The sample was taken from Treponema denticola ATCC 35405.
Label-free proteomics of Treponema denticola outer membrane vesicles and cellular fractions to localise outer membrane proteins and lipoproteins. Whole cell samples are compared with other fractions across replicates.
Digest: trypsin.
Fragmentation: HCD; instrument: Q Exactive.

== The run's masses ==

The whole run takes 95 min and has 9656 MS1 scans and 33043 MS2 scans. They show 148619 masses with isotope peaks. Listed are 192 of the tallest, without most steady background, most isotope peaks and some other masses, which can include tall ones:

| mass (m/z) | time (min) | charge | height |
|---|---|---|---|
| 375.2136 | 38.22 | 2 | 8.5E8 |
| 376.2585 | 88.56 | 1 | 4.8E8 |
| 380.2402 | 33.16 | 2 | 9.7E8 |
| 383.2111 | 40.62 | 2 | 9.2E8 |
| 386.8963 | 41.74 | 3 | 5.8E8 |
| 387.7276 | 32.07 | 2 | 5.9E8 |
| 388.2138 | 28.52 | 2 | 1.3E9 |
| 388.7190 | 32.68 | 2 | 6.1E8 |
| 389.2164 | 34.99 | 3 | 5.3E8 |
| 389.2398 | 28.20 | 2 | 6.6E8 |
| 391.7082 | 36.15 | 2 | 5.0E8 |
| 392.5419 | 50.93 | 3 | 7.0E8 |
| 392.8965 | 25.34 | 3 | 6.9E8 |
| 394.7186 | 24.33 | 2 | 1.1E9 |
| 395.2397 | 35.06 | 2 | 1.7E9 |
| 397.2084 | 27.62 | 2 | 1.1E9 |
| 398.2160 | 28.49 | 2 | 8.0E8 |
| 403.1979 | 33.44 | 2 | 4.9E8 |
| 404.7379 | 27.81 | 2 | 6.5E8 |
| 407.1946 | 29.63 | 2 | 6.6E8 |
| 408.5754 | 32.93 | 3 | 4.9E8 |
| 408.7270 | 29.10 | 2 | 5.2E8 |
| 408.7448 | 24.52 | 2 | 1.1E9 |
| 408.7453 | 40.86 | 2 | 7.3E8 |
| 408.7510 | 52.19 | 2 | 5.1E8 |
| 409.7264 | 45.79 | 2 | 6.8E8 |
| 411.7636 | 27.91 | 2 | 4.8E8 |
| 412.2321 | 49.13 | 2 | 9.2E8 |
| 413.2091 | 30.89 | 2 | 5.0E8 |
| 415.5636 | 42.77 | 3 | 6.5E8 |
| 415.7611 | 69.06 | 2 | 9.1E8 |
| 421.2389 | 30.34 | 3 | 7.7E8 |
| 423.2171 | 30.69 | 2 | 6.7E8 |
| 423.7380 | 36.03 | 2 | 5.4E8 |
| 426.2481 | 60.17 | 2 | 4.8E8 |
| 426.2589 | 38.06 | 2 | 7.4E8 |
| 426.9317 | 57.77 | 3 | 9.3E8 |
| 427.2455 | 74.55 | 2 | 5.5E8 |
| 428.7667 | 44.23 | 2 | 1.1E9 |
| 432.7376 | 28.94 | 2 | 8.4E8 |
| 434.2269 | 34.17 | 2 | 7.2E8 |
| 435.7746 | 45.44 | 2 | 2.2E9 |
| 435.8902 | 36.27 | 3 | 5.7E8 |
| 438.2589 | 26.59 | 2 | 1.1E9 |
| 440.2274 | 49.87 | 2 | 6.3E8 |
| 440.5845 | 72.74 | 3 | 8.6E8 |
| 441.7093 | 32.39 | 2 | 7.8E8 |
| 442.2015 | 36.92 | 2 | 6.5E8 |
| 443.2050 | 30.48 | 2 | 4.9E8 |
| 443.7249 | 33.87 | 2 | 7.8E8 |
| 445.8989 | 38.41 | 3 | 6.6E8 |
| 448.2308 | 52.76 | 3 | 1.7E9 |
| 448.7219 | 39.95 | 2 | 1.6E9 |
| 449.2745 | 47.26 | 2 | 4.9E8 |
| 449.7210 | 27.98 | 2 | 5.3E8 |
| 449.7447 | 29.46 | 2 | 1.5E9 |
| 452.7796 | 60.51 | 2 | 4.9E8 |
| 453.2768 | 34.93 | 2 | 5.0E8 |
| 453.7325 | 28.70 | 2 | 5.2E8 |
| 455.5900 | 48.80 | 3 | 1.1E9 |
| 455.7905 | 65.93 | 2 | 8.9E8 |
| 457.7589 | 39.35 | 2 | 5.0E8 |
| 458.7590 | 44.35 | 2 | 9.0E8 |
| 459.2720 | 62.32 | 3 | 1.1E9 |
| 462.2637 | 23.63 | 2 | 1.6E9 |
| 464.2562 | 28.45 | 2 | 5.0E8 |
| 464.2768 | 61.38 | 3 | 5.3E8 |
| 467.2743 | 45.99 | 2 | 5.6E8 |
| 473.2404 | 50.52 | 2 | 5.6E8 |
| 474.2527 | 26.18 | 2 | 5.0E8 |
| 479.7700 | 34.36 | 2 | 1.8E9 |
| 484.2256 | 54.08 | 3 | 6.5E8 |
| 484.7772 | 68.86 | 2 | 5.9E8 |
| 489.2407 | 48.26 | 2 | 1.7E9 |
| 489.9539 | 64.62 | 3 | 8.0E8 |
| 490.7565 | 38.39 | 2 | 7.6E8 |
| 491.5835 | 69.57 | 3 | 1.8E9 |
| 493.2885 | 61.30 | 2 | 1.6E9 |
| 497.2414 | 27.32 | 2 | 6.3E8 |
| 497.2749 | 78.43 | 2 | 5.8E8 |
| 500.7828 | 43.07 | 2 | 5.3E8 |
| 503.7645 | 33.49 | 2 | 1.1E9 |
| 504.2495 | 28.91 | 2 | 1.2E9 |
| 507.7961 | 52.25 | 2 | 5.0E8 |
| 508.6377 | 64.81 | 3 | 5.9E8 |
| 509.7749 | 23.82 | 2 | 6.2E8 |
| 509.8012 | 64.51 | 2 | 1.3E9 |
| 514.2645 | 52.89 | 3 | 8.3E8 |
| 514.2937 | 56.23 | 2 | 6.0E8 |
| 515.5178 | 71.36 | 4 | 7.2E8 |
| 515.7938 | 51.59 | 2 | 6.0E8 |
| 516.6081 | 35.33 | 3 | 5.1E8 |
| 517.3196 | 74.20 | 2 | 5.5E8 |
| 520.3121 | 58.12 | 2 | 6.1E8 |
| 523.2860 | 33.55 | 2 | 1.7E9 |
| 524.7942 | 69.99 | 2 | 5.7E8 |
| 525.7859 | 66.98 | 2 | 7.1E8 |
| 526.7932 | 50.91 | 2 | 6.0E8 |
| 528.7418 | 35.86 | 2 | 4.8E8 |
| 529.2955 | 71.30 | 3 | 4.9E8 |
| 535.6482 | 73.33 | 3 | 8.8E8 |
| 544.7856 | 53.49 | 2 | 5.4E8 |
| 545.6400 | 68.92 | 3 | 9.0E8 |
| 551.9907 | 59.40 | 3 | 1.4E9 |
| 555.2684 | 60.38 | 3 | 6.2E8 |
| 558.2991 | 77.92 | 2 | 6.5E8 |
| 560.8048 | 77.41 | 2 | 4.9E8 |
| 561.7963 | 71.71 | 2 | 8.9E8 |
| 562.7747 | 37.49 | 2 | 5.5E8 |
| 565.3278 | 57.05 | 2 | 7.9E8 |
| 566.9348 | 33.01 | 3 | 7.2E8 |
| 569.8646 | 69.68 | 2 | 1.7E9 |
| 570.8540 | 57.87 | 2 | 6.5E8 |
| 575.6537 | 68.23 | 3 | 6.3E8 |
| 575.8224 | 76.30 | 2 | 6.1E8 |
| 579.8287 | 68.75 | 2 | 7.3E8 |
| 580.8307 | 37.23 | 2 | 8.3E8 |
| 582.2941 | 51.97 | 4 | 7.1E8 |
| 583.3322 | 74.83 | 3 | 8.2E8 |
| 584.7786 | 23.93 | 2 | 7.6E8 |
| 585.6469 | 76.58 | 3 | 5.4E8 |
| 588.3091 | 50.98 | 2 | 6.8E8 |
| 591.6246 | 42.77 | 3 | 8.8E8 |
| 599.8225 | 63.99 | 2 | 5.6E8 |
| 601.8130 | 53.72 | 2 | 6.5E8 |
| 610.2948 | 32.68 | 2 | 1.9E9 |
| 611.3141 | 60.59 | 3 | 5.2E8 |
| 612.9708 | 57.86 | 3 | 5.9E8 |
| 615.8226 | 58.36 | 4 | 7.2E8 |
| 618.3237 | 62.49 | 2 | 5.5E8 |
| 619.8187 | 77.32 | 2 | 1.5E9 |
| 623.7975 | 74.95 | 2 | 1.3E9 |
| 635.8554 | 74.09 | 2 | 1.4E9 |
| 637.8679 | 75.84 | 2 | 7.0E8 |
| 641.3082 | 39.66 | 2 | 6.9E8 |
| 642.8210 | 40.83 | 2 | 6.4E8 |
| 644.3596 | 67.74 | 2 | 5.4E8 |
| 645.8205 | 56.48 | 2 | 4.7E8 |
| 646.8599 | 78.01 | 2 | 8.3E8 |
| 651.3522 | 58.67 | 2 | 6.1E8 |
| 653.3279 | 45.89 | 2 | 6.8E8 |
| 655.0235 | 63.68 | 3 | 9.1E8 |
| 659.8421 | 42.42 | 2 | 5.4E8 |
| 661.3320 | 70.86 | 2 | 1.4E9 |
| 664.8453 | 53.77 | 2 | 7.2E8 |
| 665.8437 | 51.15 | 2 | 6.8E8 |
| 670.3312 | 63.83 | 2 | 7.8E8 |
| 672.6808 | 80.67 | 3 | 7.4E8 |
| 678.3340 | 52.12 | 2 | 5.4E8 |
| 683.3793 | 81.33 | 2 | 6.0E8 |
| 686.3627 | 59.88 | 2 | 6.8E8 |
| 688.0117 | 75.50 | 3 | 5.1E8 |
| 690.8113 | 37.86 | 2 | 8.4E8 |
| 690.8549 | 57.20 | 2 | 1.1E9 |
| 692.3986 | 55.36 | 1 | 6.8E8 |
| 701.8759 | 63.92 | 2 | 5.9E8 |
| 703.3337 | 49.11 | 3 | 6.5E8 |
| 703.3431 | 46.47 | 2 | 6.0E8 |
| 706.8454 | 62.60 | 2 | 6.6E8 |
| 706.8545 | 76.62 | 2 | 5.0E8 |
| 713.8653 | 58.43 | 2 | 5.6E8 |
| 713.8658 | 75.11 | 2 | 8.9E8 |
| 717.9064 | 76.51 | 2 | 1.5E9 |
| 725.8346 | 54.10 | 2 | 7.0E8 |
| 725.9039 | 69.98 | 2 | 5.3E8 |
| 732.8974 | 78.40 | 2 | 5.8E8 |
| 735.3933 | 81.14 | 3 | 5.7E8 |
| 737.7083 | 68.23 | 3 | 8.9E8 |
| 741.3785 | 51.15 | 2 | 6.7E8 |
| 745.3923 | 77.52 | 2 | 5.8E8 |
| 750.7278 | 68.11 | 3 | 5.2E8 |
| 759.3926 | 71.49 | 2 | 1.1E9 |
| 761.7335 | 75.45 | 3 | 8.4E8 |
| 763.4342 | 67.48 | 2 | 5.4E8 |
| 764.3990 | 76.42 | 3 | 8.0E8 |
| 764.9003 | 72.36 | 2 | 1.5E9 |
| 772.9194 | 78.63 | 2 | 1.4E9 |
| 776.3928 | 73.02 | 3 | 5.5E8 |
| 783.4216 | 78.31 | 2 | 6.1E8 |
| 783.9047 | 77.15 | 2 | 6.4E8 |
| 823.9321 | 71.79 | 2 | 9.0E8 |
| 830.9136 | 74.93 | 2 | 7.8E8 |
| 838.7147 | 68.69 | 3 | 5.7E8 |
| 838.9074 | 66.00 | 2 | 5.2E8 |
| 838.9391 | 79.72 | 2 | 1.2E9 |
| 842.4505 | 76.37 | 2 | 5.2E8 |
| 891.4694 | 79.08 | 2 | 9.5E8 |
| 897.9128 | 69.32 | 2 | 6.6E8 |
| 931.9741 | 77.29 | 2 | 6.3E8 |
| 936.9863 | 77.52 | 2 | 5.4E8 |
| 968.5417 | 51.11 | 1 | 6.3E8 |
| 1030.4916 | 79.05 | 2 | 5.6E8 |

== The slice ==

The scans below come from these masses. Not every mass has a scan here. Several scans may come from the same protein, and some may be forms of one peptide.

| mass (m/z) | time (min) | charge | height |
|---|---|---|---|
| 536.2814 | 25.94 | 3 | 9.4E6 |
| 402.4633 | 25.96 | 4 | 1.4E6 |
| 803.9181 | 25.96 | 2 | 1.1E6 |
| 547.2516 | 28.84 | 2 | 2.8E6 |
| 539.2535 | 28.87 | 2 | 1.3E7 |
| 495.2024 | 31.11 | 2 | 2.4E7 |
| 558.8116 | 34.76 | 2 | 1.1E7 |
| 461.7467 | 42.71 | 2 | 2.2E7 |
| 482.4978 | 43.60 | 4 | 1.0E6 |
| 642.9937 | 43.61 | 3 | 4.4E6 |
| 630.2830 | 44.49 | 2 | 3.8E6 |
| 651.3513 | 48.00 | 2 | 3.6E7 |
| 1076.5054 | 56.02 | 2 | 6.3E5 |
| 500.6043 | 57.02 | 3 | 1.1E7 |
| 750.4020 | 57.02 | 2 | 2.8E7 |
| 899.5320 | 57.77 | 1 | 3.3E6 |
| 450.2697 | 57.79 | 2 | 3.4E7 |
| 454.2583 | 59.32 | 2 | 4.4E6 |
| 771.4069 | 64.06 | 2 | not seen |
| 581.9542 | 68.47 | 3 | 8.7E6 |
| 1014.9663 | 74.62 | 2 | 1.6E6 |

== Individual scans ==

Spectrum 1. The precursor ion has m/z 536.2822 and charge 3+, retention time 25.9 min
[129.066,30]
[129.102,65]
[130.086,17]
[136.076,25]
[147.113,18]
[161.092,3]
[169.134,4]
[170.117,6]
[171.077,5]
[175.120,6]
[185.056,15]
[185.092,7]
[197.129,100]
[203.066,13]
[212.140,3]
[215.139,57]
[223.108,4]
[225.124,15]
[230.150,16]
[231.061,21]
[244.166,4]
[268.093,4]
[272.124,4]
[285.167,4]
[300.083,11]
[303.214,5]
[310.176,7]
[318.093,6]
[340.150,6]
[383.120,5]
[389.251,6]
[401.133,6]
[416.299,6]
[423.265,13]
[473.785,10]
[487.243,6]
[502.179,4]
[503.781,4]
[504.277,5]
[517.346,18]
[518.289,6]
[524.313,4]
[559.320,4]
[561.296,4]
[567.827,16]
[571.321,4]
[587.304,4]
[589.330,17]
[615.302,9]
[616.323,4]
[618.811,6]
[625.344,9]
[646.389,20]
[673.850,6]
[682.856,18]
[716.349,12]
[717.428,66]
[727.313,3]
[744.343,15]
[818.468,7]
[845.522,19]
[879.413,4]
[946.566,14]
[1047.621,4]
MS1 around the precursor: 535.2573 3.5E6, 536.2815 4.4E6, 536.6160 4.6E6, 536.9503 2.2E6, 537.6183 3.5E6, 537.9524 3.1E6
Ions assigned: {"y1 +K": 147.113, "y2 +R": 303.214, "y3 +I": 416.299, "y4 +T": 517.346, "y5 +E": 646.389, "y6 +A": 717.428, "y7 +K": 845.522, "y7++": 423.265, "y8 +T": 946.566, "y8++": 473.785, "y9 +T": 1047.621, "y9++": 524.313, "y10++ +S": 567.827, "y11++ +D": 625.344, "y12++ +D": 682.856, "y1-H2O": 129.102, "y1-NH3": 130.086, "y10-NH3++": 559.320, "y12-H2O++": 673.850, "b2-H2O": 225.124, "b3-H2O": 340.150, "a2": 215.139, "int DS-H2O": 185.056, "int DS": 203.066, "int TK-H2O": 212.140, "int TK": 230.150, "int DD": 231.061, "int DDS-H2O": 300.083, "int DDS": 318.093}
First choice: EIDDSTTKAETIRK
Estimated confidence: 0.99
Alternatives: n/a

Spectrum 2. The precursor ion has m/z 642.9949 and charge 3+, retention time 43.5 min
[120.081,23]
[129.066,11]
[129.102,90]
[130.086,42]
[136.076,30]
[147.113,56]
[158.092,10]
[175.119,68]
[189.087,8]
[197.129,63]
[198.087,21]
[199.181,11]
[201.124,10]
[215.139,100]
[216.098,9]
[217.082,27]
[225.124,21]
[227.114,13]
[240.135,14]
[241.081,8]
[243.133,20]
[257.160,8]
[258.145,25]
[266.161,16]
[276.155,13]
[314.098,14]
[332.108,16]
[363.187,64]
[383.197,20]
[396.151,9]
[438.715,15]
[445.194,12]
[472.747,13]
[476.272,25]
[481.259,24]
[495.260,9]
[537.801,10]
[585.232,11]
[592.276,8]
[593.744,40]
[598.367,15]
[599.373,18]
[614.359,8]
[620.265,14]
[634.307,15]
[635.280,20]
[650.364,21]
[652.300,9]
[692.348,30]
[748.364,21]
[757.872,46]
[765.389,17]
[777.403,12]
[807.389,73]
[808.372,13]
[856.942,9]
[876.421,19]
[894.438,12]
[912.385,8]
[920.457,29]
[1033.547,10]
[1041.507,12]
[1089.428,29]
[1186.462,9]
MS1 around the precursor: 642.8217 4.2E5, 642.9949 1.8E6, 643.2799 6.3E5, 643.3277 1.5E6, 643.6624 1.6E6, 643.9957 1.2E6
Ions assigned: {"y1 +K": 147.113, "y2 +E": 276.155, "y3 +S": 363.187, "y4 +I": 476.272, "y6 +SE": 692.348, "y8 +LD": 920.457, "y9 +L": 1033.547, "b2 +EL": 243.133, "b7": 894.438, "y1-H2O": 129.102, "y1-NH3": 130.086, "y2-H2O": 258.145, "b2-H2O": 225.124, "b5-H2O": 620.265, "b6-H2O": 748.364, "b7-H2O": 876.421, "b7-H2O++": 438.715, "b8-H2O++": 495.260, "a2": 215.139, "int SE-CO": 189.087, "int IS": 201.124, "int SE": 217.082, "int KQ": 257.160, "int HK": 266.161, "int DSE-H2O": 314.098, "int DSE": 332.108, "int EEH": 396.151, "int LDSE": 445.194}
First choice: ELEEHKQLLDSEISEK
Estimated confidence: 0.99
Alternatives: n/a

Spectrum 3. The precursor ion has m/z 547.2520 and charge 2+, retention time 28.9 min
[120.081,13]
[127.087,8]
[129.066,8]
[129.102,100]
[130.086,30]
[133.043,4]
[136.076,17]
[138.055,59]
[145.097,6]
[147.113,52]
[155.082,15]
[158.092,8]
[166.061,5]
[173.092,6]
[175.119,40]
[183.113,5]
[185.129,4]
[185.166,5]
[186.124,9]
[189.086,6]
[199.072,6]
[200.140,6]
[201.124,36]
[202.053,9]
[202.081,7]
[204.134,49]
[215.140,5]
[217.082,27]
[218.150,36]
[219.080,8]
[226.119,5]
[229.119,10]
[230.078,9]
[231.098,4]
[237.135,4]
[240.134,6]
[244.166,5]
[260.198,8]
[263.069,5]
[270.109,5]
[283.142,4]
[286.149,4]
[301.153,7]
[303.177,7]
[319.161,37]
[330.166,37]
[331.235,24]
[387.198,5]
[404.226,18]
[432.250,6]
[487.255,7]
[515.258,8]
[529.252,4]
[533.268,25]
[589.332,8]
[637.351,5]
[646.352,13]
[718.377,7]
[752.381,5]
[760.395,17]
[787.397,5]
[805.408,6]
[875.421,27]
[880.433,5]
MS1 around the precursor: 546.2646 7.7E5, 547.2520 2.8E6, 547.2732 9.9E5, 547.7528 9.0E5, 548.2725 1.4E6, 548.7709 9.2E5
Ions assigned: {"y1 +R": 175.119, "y2 +Q": 303.177, "y3 +T": 404.226, "y4 +E": 533.268, "y5 +I": 646.352, "y6 +N": 760.395, "y7 +D": 875.421, "b2 +AM[Oxidation]": 219.080, "y1-NH3": 158.092, "y2-NH3": 286.149, "y3-NH3": 387.198, "y4-H2O": 515.258, "b2-CH4SO": 155.082, "b3-CH4SO": 270.109}
First choice: AM[Oxidation]DNIETQR
Estimated confidence: 0.99
Alternatives: n/a

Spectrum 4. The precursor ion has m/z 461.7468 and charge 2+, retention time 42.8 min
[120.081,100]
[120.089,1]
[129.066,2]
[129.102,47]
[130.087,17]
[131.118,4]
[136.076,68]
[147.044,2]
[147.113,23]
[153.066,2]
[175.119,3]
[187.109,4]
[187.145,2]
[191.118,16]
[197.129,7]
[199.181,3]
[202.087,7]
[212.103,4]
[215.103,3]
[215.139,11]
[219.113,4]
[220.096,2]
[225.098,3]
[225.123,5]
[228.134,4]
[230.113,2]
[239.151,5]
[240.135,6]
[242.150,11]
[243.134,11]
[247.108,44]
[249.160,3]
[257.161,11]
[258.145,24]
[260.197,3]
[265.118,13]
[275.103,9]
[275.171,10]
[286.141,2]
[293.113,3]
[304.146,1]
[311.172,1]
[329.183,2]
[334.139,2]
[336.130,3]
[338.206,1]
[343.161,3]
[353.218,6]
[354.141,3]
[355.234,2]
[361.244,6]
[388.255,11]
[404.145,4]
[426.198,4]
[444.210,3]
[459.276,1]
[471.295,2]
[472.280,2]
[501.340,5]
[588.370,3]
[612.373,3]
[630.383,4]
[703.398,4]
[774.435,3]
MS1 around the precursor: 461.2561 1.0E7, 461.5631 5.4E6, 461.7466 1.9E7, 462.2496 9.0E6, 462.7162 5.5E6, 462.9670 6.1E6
Ions assigned: {"y1 +K": 147.113, "y2 +Q": 275.171, "y3 +L": 388.255, "y4 +I": 501.340, "y5 +E": 630.383, "b2 +EY": 293.113, "y1-H2O": 129.102, "y1-NH3": 130.087, "y2-H2O": 257.161, "y2-NH3": 258.145, "y5-H2O": 612.373, "b2-H2O": 275.103, "b3-H2O": 404.145, "a2": 265.118, "int ILQ": 355.234, "Y immonium": 136.076}
First choice: EYEILQK
Estimated confidence: 0.95
Alternatives: n/a

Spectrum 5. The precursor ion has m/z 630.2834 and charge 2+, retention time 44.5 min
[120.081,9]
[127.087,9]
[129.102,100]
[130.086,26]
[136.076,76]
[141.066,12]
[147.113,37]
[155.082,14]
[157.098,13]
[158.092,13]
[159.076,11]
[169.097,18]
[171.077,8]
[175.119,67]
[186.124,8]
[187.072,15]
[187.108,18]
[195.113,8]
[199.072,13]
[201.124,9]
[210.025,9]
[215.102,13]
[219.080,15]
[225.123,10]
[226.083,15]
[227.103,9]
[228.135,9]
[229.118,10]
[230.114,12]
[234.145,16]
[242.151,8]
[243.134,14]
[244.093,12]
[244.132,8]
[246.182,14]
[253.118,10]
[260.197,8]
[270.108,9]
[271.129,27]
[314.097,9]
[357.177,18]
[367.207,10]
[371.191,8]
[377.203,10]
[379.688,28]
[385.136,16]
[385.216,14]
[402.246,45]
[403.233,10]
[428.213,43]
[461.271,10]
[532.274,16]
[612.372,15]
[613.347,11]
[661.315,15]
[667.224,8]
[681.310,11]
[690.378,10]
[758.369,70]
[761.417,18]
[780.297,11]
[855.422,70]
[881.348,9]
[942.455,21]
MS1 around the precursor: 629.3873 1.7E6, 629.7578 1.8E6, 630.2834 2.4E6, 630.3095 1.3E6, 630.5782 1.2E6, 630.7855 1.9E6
Ions assigned: {"y1 +R": 175.119, "y3 +LD": 403.233, "y4 +E": 532.274, "y5 +E": 661.315, "y6 +P": 758.369, "y6++": 379.688, "y7 +P": 855.422, "y7++": 428.213, "y8 +S": 942.455, "b2 +AD": 187.072, "y1-NH3": 158.092, "y3-H2O": 385.216, "a2": 159.076, "int PPEELD": 681.310}
First choice: ADMSPPEELDR
Estimated confidence: 0.99
Alternatives: n/a

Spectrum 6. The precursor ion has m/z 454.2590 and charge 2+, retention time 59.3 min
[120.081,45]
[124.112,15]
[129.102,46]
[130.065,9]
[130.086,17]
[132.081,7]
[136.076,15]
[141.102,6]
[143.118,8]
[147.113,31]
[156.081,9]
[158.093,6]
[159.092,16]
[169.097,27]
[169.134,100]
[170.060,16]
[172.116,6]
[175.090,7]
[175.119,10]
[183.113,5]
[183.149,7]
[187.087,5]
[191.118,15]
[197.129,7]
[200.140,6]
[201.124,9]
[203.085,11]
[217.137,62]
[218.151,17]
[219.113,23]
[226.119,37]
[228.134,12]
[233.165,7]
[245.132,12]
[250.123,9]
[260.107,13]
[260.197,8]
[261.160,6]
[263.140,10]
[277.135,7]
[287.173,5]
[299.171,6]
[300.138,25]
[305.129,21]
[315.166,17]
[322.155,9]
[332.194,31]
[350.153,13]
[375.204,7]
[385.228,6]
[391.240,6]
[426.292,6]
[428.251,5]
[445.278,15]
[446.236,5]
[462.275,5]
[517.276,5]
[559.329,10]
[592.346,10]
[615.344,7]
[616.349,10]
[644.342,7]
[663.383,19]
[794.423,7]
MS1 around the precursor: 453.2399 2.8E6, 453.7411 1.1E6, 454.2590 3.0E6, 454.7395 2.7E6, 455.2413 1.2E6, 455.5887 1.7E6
Ions assigned: {"y1 +K": 147.113, "y2 +A": 218.151, "y3 +N": 332.194, "y4 +L": 445.278, "y5 +F": 592.346, "y6 +A": 663.383, "y7 +M": 794.423, "b2 +IM": 245.132, "y1-H2O": 129.102, "y1-NH3": 130.086, "y2-H2O": 200.140, "y2-NH3": 201.124, "y3-NH3": 315.166, "y4-NH3": 428.251, "a2": 217.137, "int LNA": 299.171, "int MAF": 350.153, "int FLN": 375.204, "F immonium": 120.081}
First choice: IMAFLNAK
Estimated confidence: 0.99
Alternatives: n/a

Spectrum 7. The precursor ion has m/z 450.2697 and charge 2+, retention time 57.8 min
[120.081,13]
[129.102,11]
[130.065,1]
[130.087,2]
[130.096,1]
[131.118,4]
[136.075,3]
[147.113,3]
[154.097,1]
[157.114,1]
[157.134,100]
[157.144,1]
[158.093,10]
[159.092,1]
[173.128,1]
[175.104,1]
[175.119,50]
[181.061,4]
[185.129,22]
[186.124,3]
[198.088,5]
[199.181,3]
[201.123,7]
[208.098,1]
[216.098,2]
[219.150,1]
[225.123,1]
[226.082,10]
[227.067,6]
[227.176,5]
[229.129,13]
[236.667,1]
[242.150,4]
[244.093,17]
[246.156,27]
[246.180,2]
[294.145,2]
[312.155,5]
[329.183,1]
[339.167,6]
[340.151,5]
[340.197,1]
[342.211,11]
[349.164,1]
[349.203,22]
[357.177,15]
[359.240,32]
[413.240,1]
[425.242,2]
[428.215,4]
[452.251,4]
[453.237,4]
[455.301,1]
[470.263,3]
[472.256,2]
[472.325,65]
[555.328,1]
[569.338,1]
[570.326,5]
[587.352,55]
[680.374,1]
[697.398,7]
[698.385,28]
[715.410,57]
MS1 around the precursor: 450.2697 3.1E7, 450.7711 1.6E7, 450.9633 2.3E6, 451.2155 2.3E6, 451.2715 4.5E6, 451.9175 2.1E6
Ions assigned: {"y1 +R": 175.119, "y2 +A": 246.156, "y3 +L": 359.240, "y4 +I": 472.325, "y4++": 236.667, "y5 +D": 587.352, "y6 +Q": 715.410, "b2 +AL": 185.129, "b4 +QD": 428.215, "y1-NH3": 158.093, "y2-NH3": 229.129, "y3-NH3": 342.211, "y4-NH3": 455.301, "y5-H2O": 569.338, "y5-NH3": 570.326, "y6-H2O": 697.398, "y6-NH3": 698.385, "y6-H2O++": 349.203, "a2": 157.134, "int IL-CO": 199.181, "int QD-CO": 216.098, "int IL": 227.176, "int LQ": 242.150, "int QD": 244.093, "int LQD": 357.177, "int DILA": 413.240, "int LQDI": 470.263}
First choice: ALQDILAR
Estimated confidence: 0.99
Alternatives: n/a

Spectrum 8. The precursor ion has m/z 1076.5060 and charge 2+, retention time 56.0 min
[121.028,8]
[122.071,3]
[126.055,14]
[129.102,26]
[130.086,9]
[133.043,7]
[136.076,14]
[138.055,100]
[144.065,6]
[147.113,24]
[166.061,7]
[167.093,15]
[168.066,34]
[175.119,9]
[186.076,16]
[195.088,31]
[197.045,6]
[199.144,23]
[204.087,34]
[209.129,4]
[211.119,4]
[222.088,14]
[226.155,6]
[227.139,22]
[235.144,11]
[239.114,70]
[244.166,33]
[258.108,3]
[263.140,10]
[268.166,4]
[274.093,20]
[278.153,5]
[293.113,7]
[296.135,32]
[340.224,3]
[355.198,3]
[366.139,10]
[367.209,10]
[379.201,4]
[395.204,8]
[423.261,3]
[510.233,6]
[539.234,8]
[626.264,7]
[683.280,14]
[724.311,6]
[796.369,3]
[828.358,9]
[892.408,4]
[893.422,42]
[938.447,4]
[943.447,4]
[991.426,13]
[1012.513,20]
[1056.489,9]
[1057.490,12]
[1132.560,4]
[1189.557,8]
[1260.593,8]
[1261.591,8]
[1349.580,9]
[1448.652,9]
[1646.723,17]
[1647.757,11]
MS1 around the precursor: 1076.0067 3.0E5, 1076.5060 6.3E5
Ions assigned: {"y1 +K": 147.113, "y2 +P": 244.166, "y6": 724.311, "y8 +TI": 938.447, "y11 +GGH": 1189.557, "y12 +C[Carbamidomethyl]": 1349.580, "y13 +V": 1448.652, "b2 +VY": 263.140, "y1-H2O": 129.102, "y1-NH3": 130.086, "y2-H2O": 226.155, "y2-NH3": 227.139, "y9-H2O": 1057.490, "a2": 235.144, "C(cam) immonium": 133.043, "Y immonium": 136.076}
First choice: VYEAGAIVC[Carbamidomethyl]GGHTIYDDSPK
Estimated confidence: 0.90
Alternatives: n/a

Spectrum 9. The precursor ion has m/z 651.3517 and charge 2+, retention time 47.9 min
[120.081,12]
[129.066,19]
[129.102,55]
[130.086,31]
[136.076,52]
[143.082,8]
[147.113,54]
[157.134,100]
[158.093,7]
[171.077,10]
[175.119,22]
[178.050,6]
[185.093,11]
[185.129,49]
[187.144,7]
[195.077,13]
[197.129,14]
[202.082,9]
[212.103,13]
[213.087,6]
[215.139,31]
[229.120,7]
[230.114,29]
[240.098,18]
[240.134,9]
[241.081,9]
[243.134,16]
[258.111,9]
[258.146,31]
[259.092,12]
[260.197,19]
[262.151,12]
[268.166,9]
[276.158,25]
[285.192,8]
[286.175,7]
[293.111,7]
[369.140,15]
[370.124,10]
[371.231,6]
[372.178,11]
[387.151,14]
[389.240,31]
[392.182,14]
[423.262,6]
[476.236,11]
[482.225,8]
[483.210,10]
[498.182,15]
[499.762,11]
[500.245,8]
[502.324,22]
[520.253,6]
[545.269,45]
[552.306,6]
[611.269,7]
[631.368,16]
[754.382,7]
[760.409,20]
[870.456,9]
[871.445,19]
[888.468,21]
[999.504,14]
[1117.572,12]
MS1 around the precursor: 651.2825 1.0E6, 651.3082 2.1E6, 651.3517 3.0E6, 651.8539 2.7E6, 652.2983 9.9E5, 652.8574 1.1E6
Ions assigned: {"y1 +K": 147.113, "y2 +E": 276.158, "y3 +L": 389.240, "y4 +L": 502.324, "y5 +E": 631.368, "y6 +E": 760.409, "y7 +Q": 888.468, "y9 +TQ": 1117.572, "b2 +AL": 185.129, "b3 +T": 286.175, "y1-H2O": 129.102, "y1-NH3": 130.086, "y2-H2O": 258.146, "y3-H2O": 371.231, "y7-H2O": 870.456, "y7-NH3": 871.445, "y8-NH3": 999.504, "y8-H2O++": 499.762, "b3-H2O": 268.166, "a2": 157.134, "int LT-CO": 187.144, "int LT-H2O": 197.129, "int TQ-H2O": 212.103, "int LT": 215.139, "int TQ": 230.114, "int QE-H2O": 240.098, "int EE-H2O": 241.081, "int EL": 243.134, "int QE": 258.111, "int EE": 259.092, "int QEE-H2O": 369.140, "int EEL": 372.178, "int QEE": 387.151}
First choice: ALTQQEELLEK
Estimated confidence: 0.99
Alternatives: n/a

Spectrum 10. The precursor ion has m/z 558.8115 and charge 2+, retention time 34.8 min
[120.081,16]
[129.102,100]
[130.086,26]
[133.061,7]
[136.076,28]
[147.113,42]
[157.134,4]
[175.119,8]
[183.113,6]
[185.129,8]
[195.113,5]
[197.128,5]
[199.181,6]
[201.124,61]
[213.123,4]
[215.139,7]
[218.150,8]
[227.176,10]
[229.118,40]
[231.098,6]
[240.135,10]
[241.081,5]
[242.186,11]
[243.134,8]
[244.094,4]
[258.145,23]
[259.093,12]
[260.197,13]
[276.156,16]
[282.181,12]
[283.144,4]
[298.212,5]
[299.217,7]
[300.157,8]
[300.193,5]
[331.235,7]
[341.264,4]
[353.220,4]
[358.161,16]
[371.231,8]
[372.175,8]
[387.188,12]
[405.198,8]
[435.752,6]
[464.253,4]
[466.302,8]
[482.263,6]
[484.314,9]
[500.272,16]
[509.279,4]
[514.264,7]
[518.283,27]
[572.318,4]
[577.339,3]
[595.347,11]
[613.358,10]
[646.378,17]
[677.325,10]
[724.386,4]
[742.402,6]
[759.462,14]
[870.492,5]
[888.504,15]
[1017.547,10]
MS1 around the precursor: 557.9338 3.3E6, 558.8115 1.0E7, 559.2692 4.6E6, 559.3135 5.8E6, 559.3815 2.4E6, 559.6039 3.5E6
Ions assigned: {"y1 +K": 147.113, "y2 +E": 276.156, "y3 +E": 405.198, "y4 +L": 518.283, "y5 +K": 646.378, "y6 +L": 759.462, "y7 +E": 888.504, "y8 +E": 1017.547, "y8++": 509.279, "b2 +VE": 229.118, "b3 +E": 358.161, "y1-H2O": 129.102, "y1-NH3": 130.086, "y2-H2O": 258.145, "y3-H2O": 387.188, "y4-H2O": 500.272, "y6-H2O++": 371.231, "y7-H2O": 870.492, "y7-H2O++": 435.752, "a2": 201.124, "int EL-CO": 215.139, "int EE-CO": 231.098, "int EE-H2O": 241.081, "int LK": 242.186, "int EL": 243.134, "int EE": 259.093, "int EEL": 372.175, "int ELKL": 484.314}
First choice: VEELKLEEK
Estimated confidence: 0.99
Alternatives: n/a

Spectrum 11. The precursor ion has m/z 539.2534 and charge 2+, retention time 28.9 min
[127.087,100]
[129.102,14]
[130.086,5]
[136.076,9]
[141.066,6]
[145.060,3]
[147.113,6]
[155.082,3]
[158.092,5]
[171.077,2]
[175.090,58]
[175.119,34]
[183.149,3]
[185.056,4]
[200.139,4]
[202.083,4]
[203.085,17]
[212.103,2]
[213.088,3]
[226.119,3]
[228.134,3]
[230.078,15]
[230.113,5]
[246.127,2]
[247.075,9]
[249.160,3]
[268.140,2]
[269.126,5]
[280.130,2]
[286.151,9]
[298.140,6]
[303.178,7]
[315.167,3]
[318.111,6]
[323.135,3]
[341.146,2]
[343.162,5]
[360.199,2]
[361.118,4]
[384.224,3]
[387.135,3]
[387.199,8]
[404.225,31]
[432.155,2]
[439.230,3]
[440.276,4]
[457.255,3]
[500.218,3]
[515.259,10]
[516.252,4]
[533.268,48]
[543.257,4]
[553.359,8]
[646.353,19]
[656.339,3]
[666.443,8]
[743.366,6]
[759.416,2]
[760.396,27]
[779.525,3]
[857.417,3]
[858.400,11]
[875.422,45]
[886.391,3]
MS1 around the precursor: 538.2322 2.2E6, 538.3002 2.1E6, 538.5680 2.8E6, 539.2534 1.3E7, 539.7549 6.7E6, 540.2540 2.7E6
Relative to scan 3, the neutral mass is about 16.00 Da lighter. The peaks in common include that scan's y1, y2, y3, y4, y5, y6 and y7. Shifted by that mass: that scan's b2 to 203.085.
Ions assigned: {"y1 +R": 175.119, "y2 +Q": 303.178, "y3 +T": 404.225, "y4 +E": 533.268, "y5 +I": 646.353, "y6 +N": 760.396, "y7 +D": 875.422, "b2 +AM": 203.085, "b3 +D": 318.111, "b4 +N": 432.155, "y1-NH3": 158.092, "y2-NH3": 286.151, "y3-NH3": 387.199, "y4-H2O": 515.259, "y5-NH3++": 315.167, "y6-NH3": 743.366, "y7-H2O": 857.417, "y7-NH3": 858.400, "a2": 175.090, "int NI-CO": 200.139, "int DN-CO": 202.083, "int TQ-H2O": 212.103, "int NI": 228.134, "int DN": 230.078, "int TQ": 230.113, "int MD": 247.075, "int DNI": 343.162, "int MDN": 361.118}
First choice: AMDNIETQR
Estimated confidence: 0.99
Alternatives: n/a

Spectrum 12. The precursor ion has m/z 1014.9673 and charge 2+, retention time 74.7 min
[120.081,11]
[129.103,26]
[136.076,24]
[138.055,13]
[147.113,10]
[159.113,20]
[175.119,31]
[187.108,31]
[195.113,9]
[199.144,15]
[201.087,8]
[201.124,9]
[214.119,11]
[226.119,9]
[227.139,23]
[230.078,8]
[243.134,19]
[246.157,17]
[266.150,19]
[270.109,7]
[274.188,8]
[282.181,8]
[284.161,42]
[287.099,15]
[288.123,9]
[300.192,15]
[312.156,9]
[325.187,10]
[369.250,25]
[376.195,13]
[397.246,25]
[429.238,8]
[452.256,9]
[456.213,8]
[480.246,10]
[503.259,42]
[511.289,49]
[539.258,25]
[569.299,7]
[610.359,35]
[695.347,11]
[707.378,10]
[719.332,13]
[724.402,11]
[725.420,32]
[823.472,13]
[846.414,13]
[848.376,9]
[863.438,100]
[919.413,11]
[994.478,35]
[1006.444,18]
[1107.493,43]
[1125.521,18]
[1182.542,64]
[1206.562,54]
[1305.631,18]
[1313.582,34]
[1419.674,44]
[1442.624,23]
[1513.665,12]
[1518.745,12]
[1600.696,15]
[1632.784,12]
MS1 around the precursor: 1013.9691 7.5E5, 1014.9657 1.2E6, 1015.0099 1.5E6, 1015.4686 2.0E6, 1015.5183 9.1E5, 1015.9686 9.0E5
Ions assigned: {"y1 +R": 175.119, "y3 +SN": 376.195, "y4 +Y": 539.258, "y6 +GV": 695.347, "y8 +PA": 863.438, "y9 +M": 994.478, "y10 +M": 1125.521, "y11 +G": 1182.542, "y12 +M": 1313.582, "y13 +E": 1442.624, "y14 +A": 1513.665, "y15 +S": 1600.696, "b2 +SV": 187.108, "b3 +I": 300.192, "b4 +E": 429.238, "y8-NH3": 846.414, "b3-H2O": 282.181, "b6-H2O": 569.299, "a2": 159.113, "precursor-NH3++": 1006.444, "int AE": 201.087, "int PAG": 226.119, "int IE": 243.134, "int PAGV": 325.187, "Y immonium": 136.076}
First choice: SVIESAEMGMMPAGVYSNR
Estimated confidence: 0.99
Alternatives: n/a

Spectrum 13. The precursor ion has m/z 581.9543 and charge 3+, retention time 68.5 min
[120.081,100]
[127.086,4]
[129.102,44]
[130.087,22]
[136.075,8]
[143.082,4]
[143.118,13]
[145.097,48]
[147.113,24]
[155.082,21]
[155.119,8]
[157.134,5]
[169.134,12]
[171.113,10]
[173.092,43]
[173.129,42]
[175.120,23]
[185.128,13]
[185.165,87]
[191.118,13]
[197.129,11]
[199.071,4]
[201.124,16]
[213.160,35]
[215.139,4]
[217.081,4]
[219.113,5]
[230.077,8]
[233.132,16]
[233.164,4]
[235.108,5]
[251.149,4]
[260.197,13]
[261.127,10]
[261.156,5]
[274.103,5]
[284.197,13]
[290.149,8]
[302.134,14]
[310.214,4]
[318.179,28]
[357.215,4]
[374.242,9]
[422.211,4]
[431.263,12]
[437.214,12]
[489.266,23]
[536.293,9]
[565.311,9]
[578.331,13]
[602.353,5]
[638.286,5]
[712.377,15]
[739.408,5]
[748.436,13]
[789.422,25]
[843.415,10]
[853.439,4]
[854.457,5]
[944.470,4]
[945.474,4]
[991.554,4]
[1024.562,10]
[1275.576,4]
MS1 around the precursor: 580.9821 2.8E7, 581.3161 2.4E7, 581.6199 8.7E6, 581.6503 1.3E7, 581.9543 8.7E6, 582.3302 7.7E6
Ions assigned: {"y1 +R": 175.120, "y2 +D": 290.149, "y3 +F": 437.214, "y3++": 219.113, "y4 +K": 565.311, "y5 +F": 712.377, "y6 +M": 843.415, "y6++": 422.211, "y7 +T": 944.470, "y10 +SDE": 1275.576, "y10++": 638.286, "b2 +LS": 201.124, "a2": 173.129, "F immonium": 120.081, "y7 iso1": 945.474}
First choice: LSPGLSDETMFKFDR selected as M+1
Estimated confidence: 0.99
Alternatives: n/a

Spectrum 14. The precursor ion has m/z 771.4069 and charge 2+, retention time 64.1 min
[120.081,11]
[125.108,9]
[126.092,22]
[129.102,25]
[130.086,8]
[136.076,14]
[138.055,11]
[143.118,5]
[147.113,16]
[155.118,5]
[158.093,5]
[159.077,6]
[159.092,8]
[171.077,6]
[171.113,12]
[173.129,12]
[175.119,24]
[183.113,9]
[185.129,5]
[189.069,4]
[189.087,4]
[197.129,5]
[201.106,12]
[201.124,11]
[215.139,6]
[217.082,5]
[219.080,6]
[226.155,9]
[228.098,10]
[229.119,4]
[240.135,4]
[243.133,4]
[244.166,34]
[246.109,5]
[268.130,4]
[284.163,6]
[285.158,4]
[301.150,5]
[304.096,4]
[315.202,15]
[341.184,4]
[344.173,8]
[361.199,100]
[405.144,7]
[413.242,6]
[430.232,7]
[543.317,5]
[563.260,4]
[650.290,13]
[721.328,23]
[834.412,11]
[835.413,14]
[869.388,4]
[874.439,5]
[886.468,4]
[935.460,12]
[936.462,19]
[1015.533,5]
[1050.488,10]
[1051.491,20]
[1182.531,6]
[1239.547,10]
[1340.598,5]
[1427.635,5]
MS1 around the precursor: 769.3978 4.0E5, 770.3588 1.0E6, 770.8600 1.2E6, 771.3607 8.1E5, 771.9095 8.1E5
Ions assigned: {"y1 +K": 147.113, "y2 +P": 244.166, "y3 +A": 315.202, "y4 +D": 430.232, "y5 +L": 543.317, "y9": 1015.533, "b1 +[Acetyl]-K": 171.113, "b2 +N": 285.158, "y1-H2O": 129.102, "y1-NH3": 130.086, "y2-H2O": 226.155, "b2-NH3": 268.130, "b7-NH3": 869.388, "a1": 143.118}
First choice: [Acetyl]-KNELETEILDAPK
Estimated confidence: 0.85
Alternatives: K[Acetyl]NELETEILDAPK, 0.05
The fragments leave the site open.

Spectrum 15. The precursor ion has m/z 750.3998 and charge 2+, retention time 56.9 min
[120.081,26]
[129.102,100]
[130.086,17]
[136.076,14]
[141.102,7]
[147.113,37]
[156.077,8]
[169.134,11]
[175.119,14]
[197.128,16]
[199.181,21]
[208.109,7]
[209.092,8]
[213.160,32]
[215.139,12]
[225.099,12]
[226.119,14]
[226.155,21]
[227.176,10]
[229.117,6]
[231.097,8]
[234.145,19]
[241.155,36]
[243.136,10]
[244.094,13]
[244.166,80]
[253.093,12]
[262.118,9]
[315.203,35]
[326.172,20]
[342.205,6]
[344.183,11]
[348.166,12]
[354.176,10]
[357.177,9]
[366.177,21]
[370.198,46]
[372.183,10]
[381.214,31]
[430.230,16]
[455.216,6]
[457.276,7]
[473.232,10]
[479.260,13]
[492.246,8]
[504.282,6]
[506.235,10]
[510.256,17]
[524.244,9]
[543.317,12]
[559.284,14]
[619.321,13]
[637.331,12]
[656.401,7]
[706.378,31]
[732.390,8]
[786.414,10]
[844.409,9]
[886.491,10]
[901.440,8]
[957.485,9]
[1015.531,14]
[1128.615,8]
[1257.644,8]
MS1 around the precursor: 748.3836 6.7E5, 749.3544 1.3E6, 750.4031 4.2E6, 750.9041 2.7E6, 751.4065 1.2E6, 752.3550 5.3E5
Against scan 14, the neutral mass is about 42.01 Da lighter. Shared peaks include scan 14's y1, y2, y3, y4, y5 and y9.
Ions assigned: {"y1 +K": 147.113, "y2 +P": 244.166, "y3 +A": 315.203, "y4 +D": 430.230, "y5 +L": 543.317, "y6 +I": 656.401, "y8 +TE": 886.491, "y9 +E": 1015.531, "y10 +L": 1128.615, "y11 +E": 1257.644, "b3 +KNE": 372.183, "b7": 844.409, "b8 +I": 957.485, "y1-H2O": 129.102, "y1-NH3": 130.086, "y2-H2O": 226.155, "b2-NH3": 226.119, "b3-H2O": 354.176, "int LET-H2O": 326.172, "int ILD": 342.205, "int LET": 344.183, "int NEL": 357.177}
First choice: KNELETEILDAPK
Estimated confidence: 0.99
Alternatives: n/a

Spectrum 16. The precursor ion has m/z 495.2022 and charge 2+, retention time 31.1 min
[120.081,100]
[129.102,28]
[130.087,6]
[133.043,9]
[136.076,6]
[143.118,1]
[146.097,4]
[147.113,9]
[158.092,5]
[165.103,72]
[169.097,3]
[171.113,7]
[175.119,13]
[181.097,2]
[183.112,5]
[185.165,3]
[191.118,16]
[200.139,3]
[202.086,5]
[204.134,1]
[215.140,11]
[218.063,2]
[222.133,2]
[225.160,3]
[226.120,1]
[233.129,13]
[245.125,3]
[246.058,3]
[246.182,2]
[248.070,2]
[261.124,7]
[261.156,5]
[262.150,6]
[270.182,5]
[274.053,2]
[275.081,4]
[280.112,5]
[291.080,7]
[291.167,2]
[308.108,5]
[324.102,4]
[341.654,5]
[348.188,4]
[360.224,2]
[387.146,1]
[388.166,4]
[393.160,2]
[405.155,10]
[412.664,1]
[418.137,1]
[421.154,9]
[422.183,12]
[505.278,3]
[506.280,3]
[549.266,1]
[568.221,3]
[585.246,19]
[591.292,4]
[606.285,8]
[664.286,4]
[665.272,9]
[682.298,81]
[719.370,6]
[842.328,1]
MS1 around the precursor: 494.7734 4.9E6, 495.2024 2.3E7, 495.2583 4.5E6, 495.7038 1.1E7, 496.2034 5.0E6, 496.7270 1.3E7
Ions assigned: {"y1 +R": 175.119, "y2 +S": 262.150, "y3 +C[Carbamidomethyl]": 422.183, "y4 +Y": 585.246, "y5 +P": 682.298, "y5++": 341.654, "y6 +C[Carbamidomethyl]": 842.328, "b2 +FC[Carbamidomethyl]": 308.108, "b3 +P": 405.155, "b4 +Y": 568.221, "y1-NH3": 158.092, "y2-NH3": 245.125, "y5-H2O": 664.286, "y5-NH3": 665.272, "y6-H2O++": 412.664, "b3-H2O": 387.146, "a2": 280.112, "int PY-CO": 233.129, "int C[Carbamidomethyl]S": 248.070, "int PY": 261.124, "int YC[Carbamidomethyl]": 324.102, "int C[Carbamidomethyl]PY": 421.154, "F immonium": 120.081, "C(cam) immonium": 133.043, "Y immonium": 136.076}
First choice: FC[Carbamidomethyl]PYC[Carbamidomethyl]SR
Estimated confidence: 0.99
Alternatives: n/a

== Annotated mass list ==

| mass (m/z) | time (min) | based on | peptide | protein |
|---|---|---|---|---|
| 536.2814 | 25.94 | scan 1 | EIDDSTTKAETIRK | C4-type zinc ribbon domain-containing protein (Q73N09) |
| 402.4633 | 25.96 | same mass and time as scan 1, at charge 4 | EIDDSTTKAETIRK | C4-type zinc ribbon domain-containing protein (Q73N09) |
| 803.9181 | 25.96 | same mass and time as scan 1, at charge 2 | EIDDSTTKAETIRK | C4-type zinc ribbon domain-containing protein (Q73N09) |
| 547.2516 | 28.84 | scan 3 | AM[Oxidation]DNIETQR | C4-type zinc ribbon domain-containing protein (Q73N09) |
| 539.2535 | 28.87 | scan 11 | AMDNIETQR | C4-type zinc ribbon domain-containing protein (Q73N09) |
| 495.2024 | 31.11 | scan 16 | FC[Carbamidomethyl]PYC[Carbamidomethyl]SR | C4-type zinc ribbon domain-containing protein (Q73N09) |
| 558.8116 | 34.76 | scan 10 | VEELKLEEK | C4-type zinc ribbon domain-containing protein (Q73N09) |
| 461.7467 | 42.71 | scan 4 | EYEILQK | C4-type zinc ribbon domain-containing protein (Q73N09) |
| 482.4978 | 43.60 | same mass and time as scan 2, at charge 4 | ELEEHKQLLDSEISEK | C4-type zinc ribbon domain-containing protein (Q73N09) |
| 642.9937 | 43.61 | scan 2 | ELEEHKQLLDSEISEK | C4-type zinc ribbon domain-containing protein (Q73N09) |
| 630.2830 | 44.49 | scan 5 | ADMSPPEELDR | selD |
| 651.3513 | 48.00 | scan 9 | ALTQQEELLEK | C4-type zinc ribbon domain-containing protein (Q73N09) |
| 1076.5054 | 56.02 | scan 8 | VYEAGAIVC[Carbamidomethyl]GGHTIYDDSPK | selD |
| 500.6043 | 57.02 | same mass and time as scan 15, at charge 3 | KNELETEILDAPK | C4-type zinc ribbon domain-containing protein (Q73N09) |
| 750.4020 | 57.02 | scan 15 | KNELETEILDAPK | C4-type zinc ribbon domain-containing protein (Q73N09) |
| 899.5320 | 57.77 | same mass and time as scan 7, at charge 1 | ALQDILAR | C4-type zinc ribbon domain-containing protein (Q73N09) |
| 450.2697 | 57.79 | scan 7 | ALQDILAR | C4-type zinc ribbon domain-containing protein (Q73N09) |
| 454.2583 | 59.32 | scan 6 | IMAFLNAK | selD |
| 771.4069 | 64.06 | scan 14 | [Acetyl]-KNELETEILDAPK (site uncertain) | C4-type zinc ribbon domain-containing protein (Q73N09) |
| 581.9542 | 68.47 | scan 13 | LSPGLSDETMFKFDR selected as M+1 | C4-type zinc ribbon domain-containing protein (Q73N09) |
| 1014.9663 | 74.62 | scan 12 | SVIESAEMGMMPAGVYSNR | selD |

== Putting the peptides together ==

- Scans 1, 2, 3, 4, 7, 9, 10, 11, 13, 14, 15 and 16: 10 peptides of C4-type zinc ribbon domain-containing protein (TDE_1347, Q73N09). These scans cover residues 11-42, 81-110, 139-154, 158-166, 168-182 and 223-229 of its 275 residues.
- Scans 5, 6, 8 and 12: 4 peptides of Selenide, water dikinase (selD, Q73JP8). These scans cover residues 131-150, 193-203, 207-214 and 262-280 of its 354 residues.